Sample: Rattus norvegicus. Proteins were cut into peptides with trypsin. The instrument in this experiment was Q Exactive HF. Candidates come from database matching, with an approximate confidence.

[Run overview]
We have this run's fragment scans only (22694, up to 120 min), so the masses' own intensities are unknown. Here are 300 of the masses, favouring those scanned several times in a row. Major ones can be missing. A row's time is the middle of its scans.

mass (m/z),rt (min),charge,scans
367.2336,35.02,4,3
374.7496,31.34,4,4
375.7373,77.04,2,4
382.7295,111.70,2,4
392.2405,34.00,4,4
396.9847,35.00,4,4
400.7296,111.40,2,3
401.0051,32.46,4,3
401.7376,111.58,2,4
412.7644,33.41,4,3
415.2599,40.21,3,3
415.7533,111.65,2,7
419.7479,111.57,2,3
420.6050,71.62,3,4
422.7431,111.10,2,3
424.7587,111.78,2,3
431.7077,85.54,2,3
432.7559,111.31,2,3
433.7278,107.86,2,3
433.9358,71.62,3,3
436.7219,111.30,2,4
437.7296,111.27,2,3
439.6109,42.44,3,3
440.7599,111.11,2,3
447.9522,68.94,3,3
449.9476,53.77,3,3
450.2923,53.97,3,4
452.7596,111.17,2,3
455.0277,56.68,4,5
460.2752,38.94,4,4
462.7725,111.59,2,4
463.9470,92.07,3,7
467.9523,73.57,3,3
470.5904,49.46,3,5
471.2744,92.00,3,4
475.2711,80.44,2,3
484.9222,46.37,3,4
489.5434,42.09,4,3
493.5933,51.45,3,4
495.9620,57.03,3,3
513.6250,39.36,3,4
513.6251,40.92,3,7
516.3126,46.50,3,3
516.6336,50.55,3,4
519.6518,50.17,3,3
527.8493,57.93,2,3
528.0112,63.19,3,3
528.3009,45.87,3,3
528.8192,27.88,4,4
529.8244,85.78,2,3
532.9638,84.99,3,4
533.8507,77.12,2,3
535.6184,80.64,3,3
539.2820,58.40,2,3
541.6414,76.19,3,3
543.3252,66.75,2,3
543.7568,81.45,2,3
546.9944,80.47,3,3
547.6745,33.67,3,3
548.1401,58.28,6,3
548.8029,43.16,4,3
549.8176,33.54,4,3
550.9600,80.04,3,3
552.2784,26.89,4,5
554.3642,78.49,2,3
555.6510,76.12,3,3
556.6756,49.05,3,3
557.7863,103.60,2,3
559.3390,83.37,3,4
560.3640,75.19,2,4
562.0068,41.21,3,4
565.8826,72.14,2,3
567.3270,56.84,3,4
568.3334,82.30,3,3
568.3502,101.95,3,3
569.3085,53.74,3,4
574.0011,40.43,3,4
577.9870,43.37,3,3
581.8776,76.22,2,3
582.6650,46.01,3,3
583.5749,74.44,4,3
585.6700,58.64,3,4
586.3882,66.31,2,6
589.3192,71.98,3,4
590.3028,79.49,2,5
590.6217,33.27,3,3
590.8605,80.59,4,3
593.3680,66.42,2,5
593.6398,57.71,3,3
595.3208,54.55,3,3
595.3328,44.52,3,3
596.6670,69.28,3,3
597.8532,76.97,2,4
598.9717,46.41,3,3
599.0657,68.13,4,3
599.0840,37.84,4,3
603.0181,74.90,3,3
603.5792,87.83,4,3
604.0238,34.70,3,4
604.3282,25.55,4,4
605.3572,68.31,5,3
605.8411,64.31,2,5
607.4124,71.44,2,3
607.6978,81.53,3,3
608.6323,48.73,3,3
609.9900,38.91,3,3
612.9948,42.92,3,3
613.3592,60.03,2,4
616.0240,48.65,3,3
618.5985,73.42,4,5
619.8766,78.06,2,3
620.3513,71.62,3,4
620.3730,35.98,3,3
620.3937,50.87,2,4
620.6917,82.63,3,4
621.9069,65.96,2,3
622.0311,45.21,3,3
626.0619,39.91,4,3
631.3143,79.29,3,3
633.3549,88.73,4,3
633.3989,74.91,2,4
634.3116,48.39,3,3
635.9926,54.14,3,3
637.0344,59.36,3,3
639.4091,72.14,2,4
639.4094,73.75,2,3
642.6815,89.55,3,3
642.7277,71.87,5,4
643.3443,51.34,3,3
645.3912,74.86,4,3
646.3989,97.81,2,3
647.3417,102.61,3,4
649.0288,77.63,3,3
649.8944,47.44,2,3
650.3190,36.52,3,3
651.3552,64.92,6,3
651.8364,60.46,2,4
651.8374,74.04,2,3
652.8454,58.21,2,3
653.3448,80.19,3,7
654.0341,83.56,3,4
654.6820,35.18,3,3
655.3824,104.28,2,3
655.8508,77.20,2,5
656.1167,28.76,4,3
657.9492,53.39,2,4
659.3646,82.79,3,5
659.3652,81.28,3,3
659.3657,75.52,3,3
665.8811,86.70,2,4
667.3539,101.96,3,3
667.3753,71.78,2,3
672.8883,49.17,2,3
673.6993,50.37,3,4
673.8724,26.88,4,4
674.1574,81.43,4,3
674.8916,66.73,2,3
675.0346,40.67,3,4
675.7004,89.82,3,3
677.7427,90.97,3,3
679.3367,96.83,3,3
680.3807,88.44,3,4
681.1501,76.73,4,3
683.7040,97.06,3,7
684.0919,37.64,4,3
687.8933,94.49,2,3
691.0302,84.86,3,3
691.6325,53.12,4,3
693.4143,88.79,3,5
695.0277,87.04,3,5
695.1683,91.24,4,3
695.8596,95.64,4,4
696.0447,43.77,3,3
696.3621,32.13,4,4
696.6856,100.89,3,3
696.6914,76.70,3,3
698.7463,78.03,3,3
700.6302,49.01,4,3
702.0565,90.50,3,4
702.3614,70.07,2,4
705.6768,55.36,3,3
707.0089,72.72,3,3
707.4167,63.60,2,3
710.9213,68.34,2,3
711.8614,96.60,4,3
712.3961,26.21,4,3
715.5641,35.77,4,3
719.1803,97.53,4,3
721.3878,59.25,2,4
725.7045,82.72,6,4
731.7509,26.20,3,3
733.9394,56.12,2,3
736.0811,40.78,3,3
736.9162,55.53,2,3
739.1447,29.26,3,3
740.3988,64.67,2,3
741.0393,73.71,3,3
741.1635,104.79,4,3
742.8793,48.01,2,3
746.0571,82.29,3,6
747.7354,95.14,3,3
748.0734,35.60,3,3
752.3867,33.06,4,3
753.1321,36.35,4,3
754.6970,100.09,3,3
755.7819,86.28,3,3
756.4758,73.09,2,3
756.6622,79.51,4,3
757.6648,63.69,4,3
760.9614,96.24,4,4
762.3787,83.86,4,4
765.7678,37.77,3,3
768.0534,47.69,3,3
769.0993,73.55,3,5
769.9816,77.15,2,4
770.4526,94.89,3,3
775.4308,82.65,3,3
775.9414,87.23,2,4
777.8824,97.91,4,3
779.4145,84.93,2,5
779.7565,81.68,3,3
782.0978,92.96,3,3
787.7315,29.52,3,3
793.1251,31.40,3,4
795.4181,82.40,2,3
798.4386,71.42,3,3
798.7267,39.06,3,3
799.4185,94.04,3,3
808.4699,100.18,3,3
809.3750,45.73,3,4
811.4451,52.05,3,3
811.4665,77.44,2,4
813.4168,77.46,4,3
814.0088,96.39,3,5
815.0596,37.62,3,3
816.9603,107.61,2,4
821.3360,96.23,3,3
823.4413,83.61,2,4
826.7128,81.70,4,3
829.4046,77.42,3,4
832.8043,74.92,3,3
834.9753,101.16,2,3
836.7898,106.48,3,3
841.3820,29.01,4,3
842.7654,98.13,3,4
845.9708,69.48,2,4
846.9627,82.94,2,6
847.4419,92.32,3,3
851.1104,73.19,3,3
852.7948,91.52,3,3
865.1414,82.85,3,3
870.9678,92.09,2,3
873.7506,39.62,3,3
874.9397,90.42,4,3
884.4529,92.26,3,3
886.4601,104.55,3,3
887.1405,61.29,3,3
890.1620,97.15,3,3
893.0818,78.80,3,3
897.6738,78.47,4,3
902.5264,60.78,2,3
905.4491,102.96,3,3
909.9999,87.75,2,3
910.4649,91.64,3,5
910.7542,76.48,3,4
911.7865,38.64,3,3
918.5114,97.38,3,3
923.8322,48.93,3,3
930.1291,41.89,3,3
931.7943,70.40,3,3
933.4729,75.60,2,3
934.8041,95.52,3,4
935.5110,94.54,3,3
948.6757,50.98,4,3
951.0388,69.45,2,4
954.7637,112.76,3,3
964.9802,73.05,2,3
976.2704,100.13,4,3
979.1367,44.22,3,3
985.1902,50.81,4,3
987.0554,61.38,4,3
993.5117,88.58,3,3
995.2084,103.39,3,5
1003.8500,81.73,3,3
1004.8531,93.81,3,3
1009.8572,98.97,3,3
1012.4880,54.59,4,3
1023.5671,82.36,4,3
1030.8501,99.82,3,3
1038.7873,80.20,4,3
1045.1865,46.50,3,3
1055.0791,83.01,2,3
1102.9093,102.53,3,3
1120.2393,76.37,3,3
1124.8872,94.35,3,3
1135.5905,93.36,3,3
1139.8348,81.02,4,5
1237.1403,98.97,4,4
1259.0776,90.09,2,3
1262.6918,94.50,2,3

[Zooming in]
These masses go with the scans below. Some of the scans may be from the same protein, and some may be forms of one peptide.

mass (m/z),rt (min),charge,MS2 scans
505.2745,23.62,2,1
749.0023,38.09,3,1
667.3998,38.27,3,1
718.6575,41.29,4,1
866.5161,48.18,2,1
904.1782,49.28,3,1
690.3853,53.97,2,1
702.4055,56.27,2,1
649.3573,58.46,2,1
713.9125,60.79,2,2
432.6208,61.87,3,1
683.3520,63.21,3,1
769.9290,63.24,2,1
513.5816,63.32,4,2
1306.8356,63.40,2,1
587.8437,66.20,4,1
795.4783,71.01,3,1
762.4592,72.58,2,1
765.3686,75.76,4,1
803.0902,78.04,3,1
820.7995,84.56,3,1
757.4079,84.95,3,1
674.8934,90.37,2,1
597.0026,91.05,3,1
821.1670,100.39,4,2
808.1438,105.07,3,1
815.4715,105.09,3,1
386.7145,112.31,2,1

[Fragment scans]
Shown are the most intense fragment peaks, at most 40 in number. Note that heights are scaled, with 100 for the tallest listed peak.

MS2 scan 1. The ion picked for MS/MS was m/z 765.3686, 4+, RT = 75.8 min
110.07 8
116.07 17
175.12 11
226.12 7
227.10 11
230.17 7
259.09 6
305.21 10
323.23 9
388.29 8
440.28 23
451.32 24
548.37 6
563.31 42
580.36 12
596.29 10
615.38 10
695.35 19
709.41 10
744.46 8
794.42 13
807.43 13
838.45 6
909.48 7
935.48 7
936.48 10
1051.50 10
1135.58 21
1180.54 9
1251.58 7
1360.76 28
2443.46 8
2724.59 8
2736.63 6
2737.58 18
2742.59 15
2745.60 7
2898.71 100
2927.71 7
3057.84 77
Best hit: [+304.2071]-GSNPFEDEAEEELATPEAEEEK[+304.2071] (0.99)
Fragment annotation: 563.31 b3, 451.32 y1, 1135.58 y7, 807.43 b5, 580.36 y2, 709.41 y3, 936.48 b6, 305.21 whole tag, 1051.50 b7, 1180.54 b8, 909.48 y5, 1251.58 b9, 838.45 y4

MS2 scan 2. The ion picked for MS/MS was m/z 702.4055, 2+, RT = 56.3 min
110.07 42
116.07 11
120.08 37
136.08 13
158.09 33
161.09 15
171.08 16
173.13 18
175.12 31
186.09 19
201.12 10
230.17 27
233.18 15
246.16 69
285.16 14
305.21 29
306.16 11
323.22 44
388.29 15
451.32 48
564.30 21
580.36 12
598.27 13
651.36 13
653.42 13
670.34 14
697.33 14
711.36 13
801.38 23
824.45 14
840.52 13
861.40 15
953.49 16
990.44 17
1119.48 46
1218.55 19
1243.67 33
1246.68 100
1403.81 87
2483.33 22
Best hit: [+304.2071]-GSDFLEK[+304.2071] (0.95)
Fragment annotation: 451.32 y1, 120.08 imm. F, 305.21 whole tag, 564.30 b3, 953.49 b6, 824.45 b5, 711.36 b4, 840.52 y4, 580.36 y2

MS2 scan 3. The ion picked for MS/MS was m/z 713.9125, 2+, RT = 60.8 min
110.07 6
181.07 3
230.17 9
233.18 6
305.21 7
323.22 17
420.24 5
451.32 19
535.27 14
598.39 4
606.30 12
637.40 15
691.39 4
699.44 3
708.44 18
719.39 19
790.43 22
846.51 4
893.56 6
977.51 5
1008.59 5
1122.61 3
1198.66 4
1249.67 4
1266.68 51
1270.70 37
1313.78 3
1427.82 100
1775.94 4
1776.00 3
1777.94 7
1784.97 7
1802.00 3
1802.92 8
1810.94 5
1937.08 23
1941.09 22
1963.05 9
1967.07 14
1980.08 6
Best hit: [+304.2071]-DDAIAWK[+304.2071] (0.99)
Fragment annotation: 790.43 b5, 719.39 b4, 451.32 y1, 708.44 y3, 637.40 y2, 535.27 b2, 606.30 b3, 305.21 whole tag, 420.24 b1, 691.39 a4

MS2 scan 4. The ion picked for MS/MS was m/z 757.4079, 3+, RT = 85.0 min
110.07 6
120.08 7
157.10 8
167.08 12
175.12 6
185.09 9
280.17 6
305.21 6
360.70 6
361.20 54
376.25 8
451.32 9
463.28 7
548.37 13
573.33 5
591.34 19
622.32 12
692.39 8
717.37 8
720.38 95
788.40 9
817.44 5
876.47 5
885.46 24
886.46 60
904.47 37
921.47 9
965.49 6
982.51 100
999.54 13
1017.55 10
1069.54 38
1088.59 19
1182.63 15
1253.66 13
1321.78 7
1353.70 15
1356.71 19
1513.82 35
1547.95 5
Best hit: [+304.2071]-ASQEPSIALSPPAGLADWR (0.99)
Fragment annotation: 982.51 y9, 720.38 b4, 886.46 b6-H2O, 361.20 y2, 1069.54 y10, 904.47 b6, 885.46 y8, 591.34 b3, 1088.59 b8, 1182.63 y11, 1253.66 y12, 999.54 b7-H2O, 167.08 int. PS-H2O, 1017.55 b7, 185.09 int. PS, 788.40 y7, 692.39 a4, 376.25 b1, 157.10 int. PS-CO, 717.37 y6, 463.28 b2, 175.12 y1, 965.49 y9-NH3, 305.21 whole tag, 817.44 b5, 876.47 a6, 573.33 b3-H2O

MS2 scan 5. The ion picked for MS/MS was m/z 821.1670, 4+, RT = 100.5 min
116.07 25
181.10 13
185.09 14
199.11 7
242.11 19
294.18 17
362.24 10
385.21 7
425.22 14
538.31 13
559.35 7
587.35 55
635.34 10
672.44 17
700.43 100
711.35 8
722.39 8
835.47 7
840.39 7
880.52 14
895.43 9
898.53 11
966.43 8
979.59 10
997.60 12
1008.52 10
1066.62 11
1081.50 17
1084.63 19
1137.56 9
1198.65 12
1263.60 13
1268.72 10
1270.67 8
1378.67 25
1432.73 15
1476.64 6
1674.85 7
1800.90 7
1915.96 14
Best hit: [+304.2071]-GPQLPTVSPSPPVMIPTVPHAEYIEGS[+79.9663]P (0.85)
Fragment annotation: 700.43 b4, 587.35 b3, 116.07 y1, 1378.67 y13-H3PO4, 242.11 y3-H3PO4, 1084.63 b8, 1081.50 y10-H3PO4, 672.44 a4, 294.18 int. PPV, 880.52 b6-H2O, 1915.96 y18-H3PO4, 185.09 y2-H3PO4, 425.22 int. PPVM, 538.31 int. PPVMI, 181.10 int. PT-H2O, 997.60 b7, 898.53 b6, 1066.62 b8-H2O, 979.59 b7-H2O, 1268.72 b10, 362.24 b1, 711.35 int. PHAEYI, 559.35 a3, 199.11 int. PT, 385.21 int. PTVS, 1476.64 y13

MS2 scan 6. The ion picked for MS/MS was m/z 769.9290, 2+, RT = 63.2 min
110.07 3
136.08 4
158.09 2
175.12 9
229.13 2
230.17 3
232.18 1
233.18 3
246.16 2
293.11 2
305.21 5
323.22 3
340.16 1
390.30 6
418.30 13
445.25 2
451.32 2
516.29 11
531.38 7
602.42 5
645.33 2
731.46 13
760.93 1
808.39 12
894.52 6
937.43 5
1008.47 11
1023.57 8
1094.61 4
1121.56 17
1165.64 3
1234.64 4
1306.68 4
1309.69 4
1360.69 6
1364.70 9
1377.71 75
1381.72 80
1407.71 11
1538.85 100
Best hit: [+304.2071]-LLAEYEAAQAR (0.99)
Fragment annotation: 1538.85 p, 1121.56 y10, 418.30 b1, 731.46 b4, 808.39 y7, 1008.47 y9, 516.29 y5, 175.12 y1, 1023.57 b6, 531.38 b2, 894.52 b5, 390.30 a1, 305.21 whole tag, 937.43 y8, 602.42 b3, 136.08 imm. Y, 1094.61 b7, 1165.64 b8, 158.09 y1-NH3, 645.33 y6, 246.16 y2, 445.25 y4, 229.13 y2-NH3, 760.93 p-H2O++

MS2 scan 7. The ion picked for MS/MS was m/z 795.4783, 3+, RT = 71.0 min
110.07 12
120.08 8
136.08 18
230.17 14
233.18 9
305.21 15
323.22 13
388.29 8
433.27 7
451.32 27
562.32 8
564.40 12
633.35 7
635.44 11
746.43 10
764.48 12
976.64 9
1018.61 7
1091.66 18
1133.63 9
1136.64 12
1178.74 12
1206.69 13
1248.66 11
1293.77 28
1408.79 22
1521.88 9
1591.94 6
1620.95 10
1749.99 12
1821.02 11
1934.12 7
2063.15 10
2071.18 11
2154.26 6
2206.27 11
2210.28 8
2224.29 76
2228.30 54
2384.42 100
Best hit: [+304.2071]-QEALK[+304.2071]N[+0.9840]DLVEALK[+304.2071] (0.99)
Fragment annotation: 2384.42 p, 1293.77 b6, 451.32 y1, 1408.79 b7, 1091.66 y7, 305.21 whole tag, 1206.69 y8, 1178.74 b5, 764.48 y4, 564.40 y2, 1749.99 b10, 635.44 y3, 1821.02 b11, 746.43 b4, 1620.95 b9, 976.64 y6, 1521.88 b8, 562.32 b2, 1934.12 b12, 433.27 b1, 633.35 b3

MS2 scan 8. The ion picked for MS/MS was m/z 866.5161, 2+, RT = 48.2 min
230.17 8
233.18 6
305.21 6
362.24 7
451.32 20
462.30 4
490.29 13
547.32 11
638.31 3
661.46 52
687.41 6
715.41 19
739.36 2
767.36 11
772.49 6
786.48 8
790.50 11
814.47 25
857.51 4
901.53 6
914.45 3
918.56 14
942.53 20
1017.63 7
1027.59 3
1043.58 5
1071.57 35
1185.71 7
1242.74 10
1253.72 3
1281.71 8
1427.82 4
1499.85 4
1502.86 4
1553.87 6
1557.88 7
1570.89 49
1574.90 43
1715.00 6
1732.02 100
Best hit: [+304.2071]-GQGPAVQEPLK[+304.2071] (0.99)
Fragment annotation: 1732.02 p, 661.46 y3, 1071.57 b8, 814.47 b6, 451.32 y1, 942.53 b7, 715.41 b5, 918.56 y5, 490.29 b2, 547.32 b3, 790.50 y4, 1242.74 y9, 786.48 a6, 1281.71 b10, 1185.71 y8, 1017.63 y6, 362.24 b1, 305.21 whole tag, 772.49 y4-H2O, 901.53 y5-NH3, 687.41 a5, 1043.58 a8, 857.51 p-H2O++, 462.30 a2, 1253.72 a10

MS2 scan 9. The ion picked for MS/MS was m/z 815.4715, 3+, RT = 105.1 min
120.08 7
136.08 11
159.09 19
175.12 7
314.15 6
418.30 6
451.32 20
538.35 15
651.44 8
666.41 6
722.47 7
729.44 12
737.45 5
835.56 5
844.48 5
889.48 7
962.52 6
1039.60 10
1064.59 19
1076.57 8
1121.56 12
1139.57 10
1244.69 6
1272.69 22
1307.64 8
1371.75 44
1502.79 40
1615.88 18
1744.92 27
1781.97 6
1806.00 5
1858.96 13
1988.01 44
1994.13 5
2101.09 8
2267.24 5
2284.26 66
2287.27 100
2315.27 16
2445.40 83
Best hit: [+304.2071]-FVLPVSGPVPWGIEVPGVIR plus a sodium ion in place of a proton (+21.982 Da), site not determined (0.40)
Fragment annotation: 159.09 imm. W, 175.12 y1, 120.08 imm. F, 1244.69 y11

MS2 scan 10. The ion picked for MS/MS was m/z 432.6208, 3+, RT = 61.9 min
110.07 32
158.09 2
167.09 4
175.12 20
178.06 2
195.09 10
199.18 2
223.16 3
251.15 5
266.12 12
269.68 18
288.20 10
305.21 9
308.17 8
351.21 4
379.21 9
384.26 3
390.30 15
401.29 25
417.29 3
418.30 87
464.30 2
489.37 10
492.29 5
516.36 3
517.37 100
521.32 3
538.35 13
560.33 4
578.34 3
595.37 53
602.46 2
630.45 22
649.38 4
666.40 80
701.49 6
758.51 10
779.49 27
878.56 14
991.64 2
Best hit: [+304.2071]-LVIAGHLLR (0.99)
Fragment annotation: 517.37 b2, 418.30 b1, 666.40 y6, 595.37 y5, 110.07 imm. H, 779.49 y7, 401.29 y3, 630.45 b3, 175.12 y1, 269.68 y4++, 390.30 a1, 878.56 y8, 538.35 y4, 266.12 int. AGH, 758.51 b5, 288.20 y2, 195.09 int. GH, 489.37 a2, 379.21 int. IAGH, 305.21 whole tag, 308.17 int. GHL, 701.49 b4, 251.15 int. HL, 167.09 int. GH-CO, 649.38 y6-NH3, 578.34 y5-NH3, 521.32 y4-NH3, 223.16 int. HL-CO, 384.26 y3-NH3, 158.09 y1-NH3, 602.46 a3

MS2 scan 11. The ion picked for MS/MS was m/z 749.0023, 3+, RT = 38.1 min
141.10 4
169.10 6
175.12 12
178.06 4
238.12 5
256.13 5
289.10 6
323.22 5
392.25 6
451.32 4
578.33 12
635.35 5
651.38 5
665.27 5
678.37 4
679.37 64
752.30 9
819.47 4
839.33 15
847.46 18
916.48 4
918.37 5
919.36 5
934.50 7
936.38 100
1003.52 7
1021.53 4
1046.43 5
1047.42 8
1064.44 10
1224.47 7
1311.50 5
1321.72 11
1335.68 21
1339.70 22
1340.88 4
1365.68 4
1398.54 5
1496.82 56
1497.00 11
Best hit: [+304.2071]-SWTPASSC[+57.0215]QPSSC[+57.0215]QSDR (0.99)
Fragment annotation: 936.38 y8, 679.37 b3, 847.46 b5, 839.33 y7, 578.33 b2, 175.12 y1, 1064.44 y9, 752.30 y6, 1047.42 y9-NH3, 934.50 b6, 1224.47 y10, 1003.52 b7-H2O, 392.25 b1, 169.10 int. PA, 289.10 int. C[+57.0215]Q, 651.38 a3, 256.13 int. PAS, 665.27 y5, 238.12 int. PAS-H2O, 918.37 y8-H2O, 919.36 y8-NH3, 1398.54 y12, 1311.50 y11, 1046.43 y9-H2O, 916.48 b6-H2O, 141.10 int. PA-CO, 1021.53 b7, 819.47 a5

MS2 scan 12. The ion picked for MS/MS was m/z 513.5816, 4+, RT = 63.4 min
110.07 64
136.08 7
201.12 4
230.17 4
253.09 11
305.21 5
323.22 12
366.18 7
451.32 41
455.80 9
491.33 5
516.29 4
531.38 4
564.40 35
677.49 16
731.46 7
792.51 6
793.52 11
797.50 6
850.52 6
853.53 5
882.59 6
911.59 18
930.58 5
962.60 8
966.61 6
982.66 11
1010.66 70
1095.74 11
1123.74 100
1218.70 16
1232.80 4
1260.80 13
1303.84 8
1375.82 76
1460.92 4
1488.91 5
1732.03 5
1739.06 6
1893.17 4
Best hit: no peptide assigned

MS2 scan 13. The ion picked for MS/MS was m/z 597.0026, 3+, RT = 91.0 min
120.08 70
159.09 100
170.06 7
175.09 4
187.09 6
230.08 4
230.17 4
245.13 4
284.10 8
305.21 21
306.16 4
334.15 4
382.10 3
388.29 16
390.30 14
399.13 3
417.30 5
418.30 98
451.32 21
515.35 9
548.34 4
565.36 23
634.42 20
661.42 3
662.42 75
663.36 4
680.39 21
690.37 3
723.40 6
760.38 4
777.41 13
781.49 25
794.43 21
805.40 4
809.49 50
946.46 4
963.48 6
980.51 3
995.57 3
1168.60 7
Best hit: [+304.2071]-LPFFWNDNK[+304.2071] (0.99)
Fragment annotation: 159.09 imm. W, 418.30 b1, 662.42 b3, 120.08 imm. F, 809.49 b4, 781.49 a4, 565.36 y2, 680.39 y3, 305.21 whole tag, 451.32 y1, 794.43 y4, 634.42 a3, 390.30 a1, 777.41 y4-NH3, 515.35 b2, 963.48 y5-NH3, 306.16 int. FW-CO, 548.34 y2-NH3, 230.08 int. ND, 334.15 int. FW, 663.36 y3-NH3, 245.13 int. PF, 980.51 y5, 995.57 b5

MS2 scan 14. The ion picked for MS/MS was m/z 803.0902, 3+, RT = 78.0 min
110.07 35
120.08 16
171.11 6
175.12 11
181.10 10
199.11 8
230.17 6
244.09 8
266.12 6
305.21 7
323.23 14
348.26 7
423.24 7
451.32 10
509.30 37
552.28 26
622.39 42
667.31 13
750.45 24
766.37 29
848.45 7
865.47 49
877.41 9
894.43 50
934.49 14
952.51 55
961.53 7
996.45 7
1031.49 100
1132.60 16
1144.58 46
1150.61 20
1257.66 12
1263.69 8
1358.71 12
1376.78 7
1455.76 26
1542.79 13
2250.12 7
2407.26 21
Best hit: [+304.2071]-GFIQDSPTIIHQVDETFR (0.99)
Fragment annotation: 1031.49 y8, 952.51 b6, 894.43 y7, 865.47 b5, 1144.58 y9, 622.39 b3, 509.30 b2, 110.07 imm. H, 766.37 y6, 552.28 y4, 1455.76 y12, 750.45 b4, 2407.26 p, 1150.61 b8, 1132.60 b8-H2O, 120.08 imm. F, 934.49 b6-H2O, 1542.79 y13, 667.31 y5, 1257.66 y10, 1358.71 y11, 175.12 y1, 181.10 int. PT-H2O, 877.41 y7-NH3, 199.11 int. PT, 1263.69 b9, 244.09 int. QD, 305.21 whole tag, 423.24 y3, 1376.78 b10, 848.45 b5-NH3, 171.11 int. PT-CO, 266.12 int. HQ

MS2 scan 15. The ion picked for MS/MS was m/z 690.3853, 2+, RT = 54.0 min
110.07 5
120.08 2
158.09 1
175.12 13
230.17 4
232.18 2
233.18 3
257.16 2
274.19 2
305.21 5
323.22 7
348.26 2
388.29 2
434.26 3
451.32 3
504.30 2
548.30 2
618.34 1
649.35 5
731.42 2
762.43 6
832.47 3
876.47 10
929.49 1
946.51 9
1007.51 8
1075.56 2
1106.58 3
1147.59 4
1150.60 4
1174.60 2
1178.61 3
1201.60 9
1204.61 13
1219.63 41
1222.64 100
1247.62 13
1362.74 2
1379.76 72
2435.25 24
Best hit: [+304.2071]-ENTLNMVVR (0.99)
Fragment annotation: 1379.76 p, 175.12 y1, 876.47 b5, 946.51 y8, 1007.51 b6, 762.43 b4, 649.35 b3, 305.21 whole tag, 434.26 b1, 1106.58 b7, 832.47 y7, 257.16 y2-NH3, 731.42 y6, 274.19 y2, 504.30 y4, 548.30 b2, 158.09 y1-NH3, 618.34 y5, 929.49 y8-NH3

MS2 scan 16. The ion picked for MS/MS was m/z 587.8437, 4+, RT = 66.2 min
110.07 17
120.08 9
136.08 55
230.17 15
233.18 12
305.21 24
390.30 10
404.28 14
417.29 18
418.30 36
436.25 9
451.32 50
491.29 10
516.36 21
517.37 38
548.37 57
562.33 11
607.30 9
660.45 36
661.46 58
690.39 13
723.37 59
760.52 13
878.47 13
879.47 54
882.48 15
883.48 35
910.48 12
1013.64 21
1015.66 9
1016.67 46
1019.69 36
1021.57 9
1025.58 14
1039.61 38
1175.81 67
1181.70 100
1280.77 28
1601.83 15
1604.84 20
Best hit: [+304.2071]-K[+304.2071]ESLDVYELDPK[+304.2071] (0.90)
Fragment annotation: 1181.70 b5, 548.37 y2, 136.08 imm. Y, 451.32 y1, 1280.77 b6, 305.21 whole tag

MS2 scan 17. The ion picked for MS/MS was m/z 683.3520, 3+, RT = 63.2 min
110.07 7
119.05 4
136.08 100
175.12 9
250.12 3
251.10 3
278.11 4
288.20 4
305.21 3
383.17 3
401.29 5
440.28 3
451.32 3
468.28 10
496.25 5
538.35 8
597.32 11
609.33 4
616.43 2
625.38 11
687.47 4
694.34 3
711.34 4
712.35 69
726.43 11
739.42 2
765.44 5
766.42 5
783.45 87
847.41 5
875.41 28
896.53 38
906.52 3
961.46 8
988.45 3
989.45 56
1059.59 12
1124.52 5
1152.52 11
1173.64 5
Best hit: [+304.2071]-YEN[+0.9840]YNYLGTSHLLR (0.99)
Fragment annotation: 136.08 imm. Y, 783.45 y7, 712.35 b3, 989.45 b5, 896.53 y8, 875.41 b4, 1059.59 y9, 625.38 y5, 597.32 b2, 1152.52 b6, 726.43 y6, 468.28 b1, 175.12 y1, 538.35 y4, 961.46 a5, 110.07 imm. H, 1173.64 y10, 766.42 y7-NH3, 765.44 y7-H2O, 847.41 a4, 401.29 y3, 1124.52 a6, 278.11 int. YN, 288.20 y2, 694.34 b3-H2O, 250.12 int. YN-CO, 440.28 a1, 383.17 int. GTSH, 305.21 whole tag

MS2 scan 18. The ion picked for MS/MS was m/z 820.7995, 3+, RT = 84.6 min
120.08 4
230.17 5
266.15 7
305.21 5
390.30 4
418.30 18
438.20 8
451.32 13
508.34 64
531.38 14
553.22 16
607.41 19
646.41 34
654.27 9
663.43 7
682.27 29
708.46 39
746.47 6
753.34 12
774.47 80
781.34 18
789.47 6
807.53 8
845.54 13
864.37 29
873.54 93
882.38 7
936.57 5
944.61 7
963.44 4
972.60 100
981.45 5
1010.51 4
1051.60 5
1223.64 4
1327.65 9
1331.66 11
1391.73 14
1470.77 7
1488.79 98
Best hit: [+304.2071]-LLDQVVPPAGDDEVTVGK[+304.2071] (0.99)
Fragment annotation: 972.60 b6, 1488.79 y12, 873.54 b5, 774.47 b4, 508.34 y2, 708.46 y4, 646.41 b3, 607.41 y3, 418.30 b1, 553.22 int. PPAGDD, 531.38 b2, 1391.73 y11, 451.32 y1, 845.54 a5, 807.53 y5, 438.20 int. PPAGD, 944.61 a6, 1470.77 y12-H2O, 266.15 int. PPA, 746.47 a4, 936.57 y6, 305.21 whole tag, 1051.60 y7, 1223.64 y9, 390.30 a1

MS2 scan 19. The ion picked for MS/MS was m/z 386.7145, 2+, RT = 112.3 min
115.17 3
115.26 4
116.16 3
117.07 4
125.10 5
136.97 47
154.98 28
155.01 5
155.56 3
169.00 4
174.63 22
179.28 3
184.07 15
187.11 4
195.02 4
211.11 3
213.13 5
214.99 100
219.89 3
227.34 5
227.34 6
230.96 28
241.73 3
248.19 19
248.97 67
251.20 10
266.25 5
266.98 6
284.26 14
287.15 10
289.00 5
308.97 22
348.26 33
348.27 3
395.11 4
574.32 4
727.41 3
Best hit: not identified

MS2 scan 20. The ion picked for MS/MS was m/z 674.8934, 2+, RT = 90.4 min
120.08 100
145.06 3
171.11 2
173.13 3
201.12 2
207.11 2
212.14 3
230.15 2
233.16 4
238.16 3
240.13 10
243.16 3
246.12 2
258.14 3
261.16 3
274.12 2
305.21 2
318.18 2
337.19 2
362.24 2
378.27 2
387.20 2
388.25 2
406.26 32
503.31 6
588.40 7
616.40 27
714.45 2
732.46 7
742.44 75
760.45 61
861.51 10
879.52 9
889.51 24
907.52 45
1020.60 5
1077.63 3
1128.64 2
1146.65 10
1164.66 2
Best hit: unknown

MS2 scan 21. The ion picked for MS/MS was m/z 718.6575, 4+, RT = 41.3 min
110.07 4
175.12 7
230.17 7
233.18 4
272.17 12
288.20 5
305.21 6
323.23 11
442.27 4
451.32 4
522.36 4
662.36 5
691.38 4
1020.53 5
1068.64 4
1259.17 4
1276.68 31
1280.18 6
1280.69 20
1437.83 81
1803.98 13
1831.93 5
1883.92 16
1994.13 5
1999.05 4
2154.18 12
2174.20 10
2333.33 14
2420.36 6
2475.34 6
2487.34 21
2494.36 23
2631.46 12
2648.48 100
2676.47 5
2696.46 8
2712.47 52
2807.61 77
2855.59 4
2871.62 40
Best hit: [+304.2071]-M[+15.9949]SPK[+304.2071]PELTEEQK[+304.2071]QEIR (0.90)
Fragment annotation: 2871.62 p, 2333.33 y14, 1803.98 y12, 175.12 y1, 305.21 whole tag, 2420.36 y15, 288.20 y2, 1068.64 b4

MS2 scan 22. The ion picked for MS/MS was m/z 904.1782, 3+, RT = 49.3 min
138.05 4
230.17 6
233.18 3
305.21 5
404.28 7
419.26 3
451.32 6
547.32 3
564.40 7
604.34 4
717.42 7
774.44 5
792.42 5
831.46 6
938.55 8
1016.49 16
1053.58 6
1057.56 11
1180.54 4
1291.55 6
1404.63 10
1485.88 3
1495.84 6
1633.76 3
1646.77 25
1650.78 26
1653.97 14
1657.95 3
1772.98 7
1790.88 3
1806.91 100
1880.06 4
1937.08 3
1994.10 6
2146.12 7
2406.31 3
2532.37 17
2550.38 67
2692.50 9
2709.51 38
Best hit: [+304.2071]-NQGLGGPEPAK[+304.2071]DTGTDLK[+304.2071] (0.99)
Fragment annotation: 1653.97 y10, 1057.56 b8, 938.55 y6, 564.40 y2, 717.42 b4, 1772.98 b12, 1994.10 y14, 831.46 b6, 1053.58 y7, 451.32 y1, 305.21 whole tag, 774.44 b5, 1880.06 y12, 604.34 b3, 419.26 b1, 547.32 b2, 1937.08 y13, 1657.95 b11, 1485.88 y8

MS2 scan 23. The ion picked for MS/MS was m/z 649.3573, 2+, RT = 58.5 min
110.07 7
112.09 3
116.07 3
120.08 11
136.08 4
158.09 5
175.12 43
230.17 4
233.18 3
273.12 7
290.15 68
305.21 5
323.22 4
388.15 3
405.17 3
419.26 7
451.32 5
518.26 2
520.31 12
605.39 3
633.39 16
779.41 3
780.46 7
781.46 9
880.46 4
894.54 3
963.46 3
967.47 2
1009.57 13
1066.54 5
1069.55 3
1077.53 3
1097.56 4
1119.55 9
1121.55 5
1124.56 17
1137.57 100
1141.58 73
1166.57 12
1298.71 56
Best hit: [+304.2071]-NTLFLDDR (0.99)
Fragment annotation: 290.15 y2, 175.12 y1, 633.39 b3, 520.31 b2, 120.08 imm. F, 780.46 b4, 419.26 b1, 273.12 y2-NH3, 158.09 y1-NH3, 305.21 whole tag, 388.15 y3-NH3, 605.39 a3, 405.17 y3, 112.09 imm. R-NH3, 518.26 y4

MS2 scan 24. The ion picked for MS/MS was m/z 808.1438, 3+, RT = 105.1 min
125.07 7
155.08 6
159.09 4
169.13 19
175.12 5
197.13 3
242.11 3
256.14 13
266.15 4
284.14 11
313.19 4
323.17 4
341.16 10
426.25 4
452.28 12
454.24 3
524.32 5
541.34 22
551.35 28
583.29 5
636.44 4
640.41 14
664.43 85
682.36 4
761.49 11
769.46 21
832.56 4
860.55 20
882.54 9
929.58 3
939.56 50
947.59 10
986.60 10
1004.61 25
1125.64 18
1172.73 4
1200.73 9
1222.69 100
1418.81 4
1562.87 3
Best hit: [+304.2071]-FVLPVSGPVPWGIEVPGVIR (0.99)
Fragment annotation: 1222.69 y11, 664.43 b3, 939.56 y9, 551.35 b2, 1004.61 b7, 541.34 y5, 769.46 y7, 860.55 b5, 169.13 int. PV-CO, 1125.64 y10, 640.41 y6, 256.14 int. PW-CO, 452.28 b1, 284.14 int. PW, 761.49 b4, 986.60 b7-H2O, 341.16 int. PWG, 947.59 b6, 1200.73 b9, 882.54 y8, 155.08 int. GP, 524.32 y5-NH3, 583.29 int. PWGIE, 175.12 y1, 1172.73 a9, 1418.81 y13, 159.09 imm. W, 832.56 a5, 636.44 a3, 682.36 int. PWGIEV, 242.11 int. SGP, 454.24 int. PWGI, 197.13 int. PV, 1562.87 y15, 929.58 b6-H2O

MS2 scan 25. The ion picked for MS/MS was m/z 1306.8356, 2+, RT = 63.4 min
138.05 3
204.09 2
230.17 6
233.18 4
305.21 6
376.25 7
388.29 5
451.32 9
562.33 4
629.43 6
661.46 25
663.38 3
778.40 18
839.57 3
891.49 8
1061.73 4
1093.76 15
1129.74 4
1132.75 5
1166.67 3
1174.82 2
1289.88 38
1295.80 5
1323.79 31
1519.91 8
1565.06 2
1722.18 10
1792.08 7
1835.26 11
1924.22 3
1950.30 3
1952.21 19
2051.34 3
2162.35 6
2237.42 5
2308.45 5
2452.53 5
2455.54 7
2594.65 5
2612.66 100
Best hit: [+304.2071]-AWTDIK[+304.2071]PVK[+304.2071]PIK[+304.2071] (0.99)
Fragment annotation: 2612.66 p, 1289.88 y6, 1323.79 b6, 661.46 y3, 1952.21 b9, 778.40 b4, 1093.76 y4, 1835.26 y8, 1722.18 y7, 451.32 y1, 891.49 b5, 1519.91 b8, 376.25 b1, 305.21 whole tag, 2162.35 b11, 629.43 int. K[+304.2071]PV, 2237.42 y11, 1295.80 a6, 562.33 b2, 1061.73 int. K[+304.2071]PVK[+304.2071], 2051.34 y10, 663.38 b3, 1924.22 a9, 1950.30 y9, 839.57 int. PVK[+304.2071]PI

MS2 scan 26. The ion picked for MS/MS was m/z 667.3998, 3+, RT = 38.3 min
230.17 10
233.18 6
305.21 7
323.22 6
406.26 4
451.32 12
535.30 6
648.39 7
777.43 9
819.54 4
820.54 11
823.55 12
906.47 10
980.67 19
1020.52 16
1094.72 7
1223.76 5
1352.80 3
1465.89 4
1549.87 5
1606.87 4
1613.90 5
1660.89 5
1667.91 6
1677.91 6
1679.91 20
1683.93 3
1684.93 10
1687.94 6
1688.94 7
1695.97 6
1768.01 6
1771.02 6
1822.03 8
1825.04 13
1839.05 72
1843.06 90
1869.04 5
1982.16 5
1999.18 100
Best hit: [+304.2071]-TELEENPK[+304.2071]K[+304.2071] (0.99)
Fragment annotation: 980.67 y3, 1020.52 b6, 451.32 y1, 906.47 b5, 777.43 b4, 1094.72 y4, 648.39 b3, 305.21 whole tag, 535.30 b2, 1549.87 b8, 1223.76 y5, 406.26 b1, 1465.89 y7, 1352.80 y6

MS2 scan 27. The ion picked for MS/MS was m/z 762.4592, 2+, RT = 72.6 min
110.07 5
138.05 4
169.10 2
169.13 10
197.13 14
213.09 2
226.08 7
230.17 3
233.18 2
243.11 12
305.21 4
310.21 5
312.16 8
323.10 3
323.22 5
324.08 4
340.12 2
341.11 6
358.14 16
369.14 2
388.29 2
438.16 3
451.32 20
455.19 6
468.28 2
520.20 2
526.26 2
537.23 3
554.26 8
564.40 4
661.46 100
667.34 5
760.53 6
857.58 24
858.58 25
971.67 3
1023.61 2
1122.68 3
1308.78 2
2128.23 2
Best hit: NQDPVIPVPLK[+304.2071] (0.99)
Fragment annotation: 661.46 y3, 858.58 y5 iso1, 857.58 y5, 451.32 y1, 358.14 b3, 197.13 int. PV, 243.11 b2, 169.13 int. PV-CO, 312.16 int. DPV, 554.26 b5, 226.08 b2-NH3, 760.53 y4, 455.19 b4, 341.11 b3-NH3, 667.34 b6, 310.21 int. PVI, 564.40 y2, 305.21 whole tag, 438.16 b4-NH3, 537.23 b5-NH3, 526.26 a5, 213.09 int. DP, 340.12 b3-H2O

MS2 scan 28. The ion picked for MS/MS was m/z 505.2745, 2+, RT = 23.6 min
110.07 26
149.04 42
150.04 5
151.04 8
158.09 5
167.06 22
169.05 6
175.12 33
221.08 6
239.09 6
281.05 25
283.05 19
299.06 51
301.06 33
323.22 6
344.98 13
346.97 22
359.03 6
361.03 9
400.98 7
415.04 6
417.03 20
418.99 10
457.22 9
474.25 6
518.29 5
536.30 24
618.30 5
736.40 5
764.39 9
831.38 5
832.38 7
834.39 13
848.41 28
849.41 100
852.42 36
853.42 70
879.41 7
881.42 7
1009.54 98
Best hit: [+304.2071]-SGSPMAR (0.90)
Fragment annotation: 1009.54 p, 175.12 y1, 536.30 b3, 764.39 b5, 457.22 y4-NH3, 474.25 y4, 518.29 b3-H2O, 736.40 a5, 158.09 y1-NH3, 618.30 y6

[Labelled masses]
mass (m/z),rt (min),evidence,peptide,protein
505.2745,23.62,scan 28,[+304.2071]-SGSPMAR,Mbp
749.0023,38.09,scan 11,[+304.2071]-SWTPASSC[+57.0215]QPSSC[+57.0215]QSDR,Mast3
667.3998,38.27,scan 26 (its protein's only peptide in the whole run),[+304.2071]-TELEENPK[+304.2071]K[+304.2071],Pdcl3 (rests on one peptide)
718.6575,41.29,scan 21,[+304.2071]-M[+15.9949]SPK[+304.2071]PELTEEQK[+304.2071]QEIR,Cetn2
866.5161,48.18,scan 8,[+304.2071]-GQGPAVQEPLK[+304.2071],Map6
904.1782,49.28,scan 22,[+304.2071]-NQGLGGPEPAK[+304.2071]DTGTDLK[+304.2071],Map6
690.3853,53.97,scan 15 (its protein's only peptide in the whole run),[+304.2071]-ENTLNMVVR,Htra1 (rests on one peptide)
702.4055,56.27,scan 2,[+304.2071]-GSDFLEK[+304.2071],Nudt19
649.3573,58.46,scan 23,[+304.2071]-NTLFLDDR,Asah1
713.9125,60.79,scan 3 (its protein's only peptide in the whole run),[+304.2071]-DDAIAWK[+304.2071],Plekhb1 (rests on one peptide)
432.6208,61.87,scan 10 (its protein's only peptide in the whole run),[+304.2071]-LVIAGHLLR,Acads (rests on one peptide)
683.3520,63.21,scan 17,[+304.2071]-YEN[+0.9840]YNYLGTSHLLR,Uqcrc2
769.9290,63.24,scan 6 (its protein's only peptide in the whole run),[+304.2071]-LLAEYEAAQAR,C2cd4c (rests on one peptide)
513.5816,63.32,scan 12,unknown,-
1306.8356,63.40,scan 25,[+304.2071]-AWTDIK[+304.2071]PVK[+304.2071]PIK[+304.2071],Map6
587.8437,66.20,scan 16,[+304.2071]-K[+304.2071]ESLDVYELDPK[+304.2071],Asah1
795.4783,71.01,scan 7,[+304.2071]-QEALK[+304.2071]N[+0.9840]DLVEALK[+304.2071],Capzb
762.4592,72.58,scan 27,NQDPVIPVPLK[+304.2071],Map6
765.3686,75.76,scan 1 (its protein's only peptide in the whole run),[+304.2071]-GSNPFEDEAEEELATPEAEEEK[+304.2071],Exoc8 (rests on one peptide)
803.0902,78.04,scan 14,[+304.2071]-GFIQDSPTIIHQVDETFR,Oscp1
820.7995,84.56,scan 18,[+304.2071]-LLDQVVPPAGDDEVTVGK[+304.2071],Cacna1c (or a close relative)
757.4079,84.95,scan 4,[+304.2071]-ASQEPSIALSPPAGLADWR,Nudt19
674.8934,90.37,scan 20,unknown,-
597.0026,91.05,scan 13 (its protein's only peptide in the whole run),[+304.2071]-LPFFWNDNK[+304.2071],Cpm (rests on one peptide)
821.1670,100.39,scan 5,[+304.2071]-GPQLPTVSPSPPVMIPTVPHAEYIEGS[+79.9663]P,Map6
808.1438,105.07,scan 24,[+304.2071]-FVLPVSGPVPWGIEVPGVIR,Oscp1
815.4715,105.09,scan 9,"[+304.2071]-FVLPVSGPVPWGIEVPGVIR and a sodium ion in place of a proton (+21.982 Da), position not fixed by the fragments (only a guess)","Oscp1, if the peptide is right"
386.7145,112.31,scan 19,unknown,-

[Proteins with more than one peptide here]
- Scans 2 and 4: 2 peptides of Acyl-coenzyme A diphosphatase NUDT19 (Nudt19, Q6AYD9). These scans cover residues 130-148 and 294-300 of its 357 residues.
- Scans 5, 8, 22, 25 and 27: 5 peptides of Microtubule-associated protein 6 (Map6, Q63560). These scans cover residues 482-493, 646-656, 813-830, 887-897 and 925-952 of its 952 residues.
- Scans 14 and 24: 2 peptides of Protein OSCP1 (Oscp1, Q4QQS3). These scans cover residues 124-141 and 188-207 of its 379 residues. Scan 9 may belong here too.
- Scans 16 and 23: 2 peptides of Acid ceramidase (Asah1, Q6P7S1). These scans cover residues 298-309 and 325-332 of its 394 residues.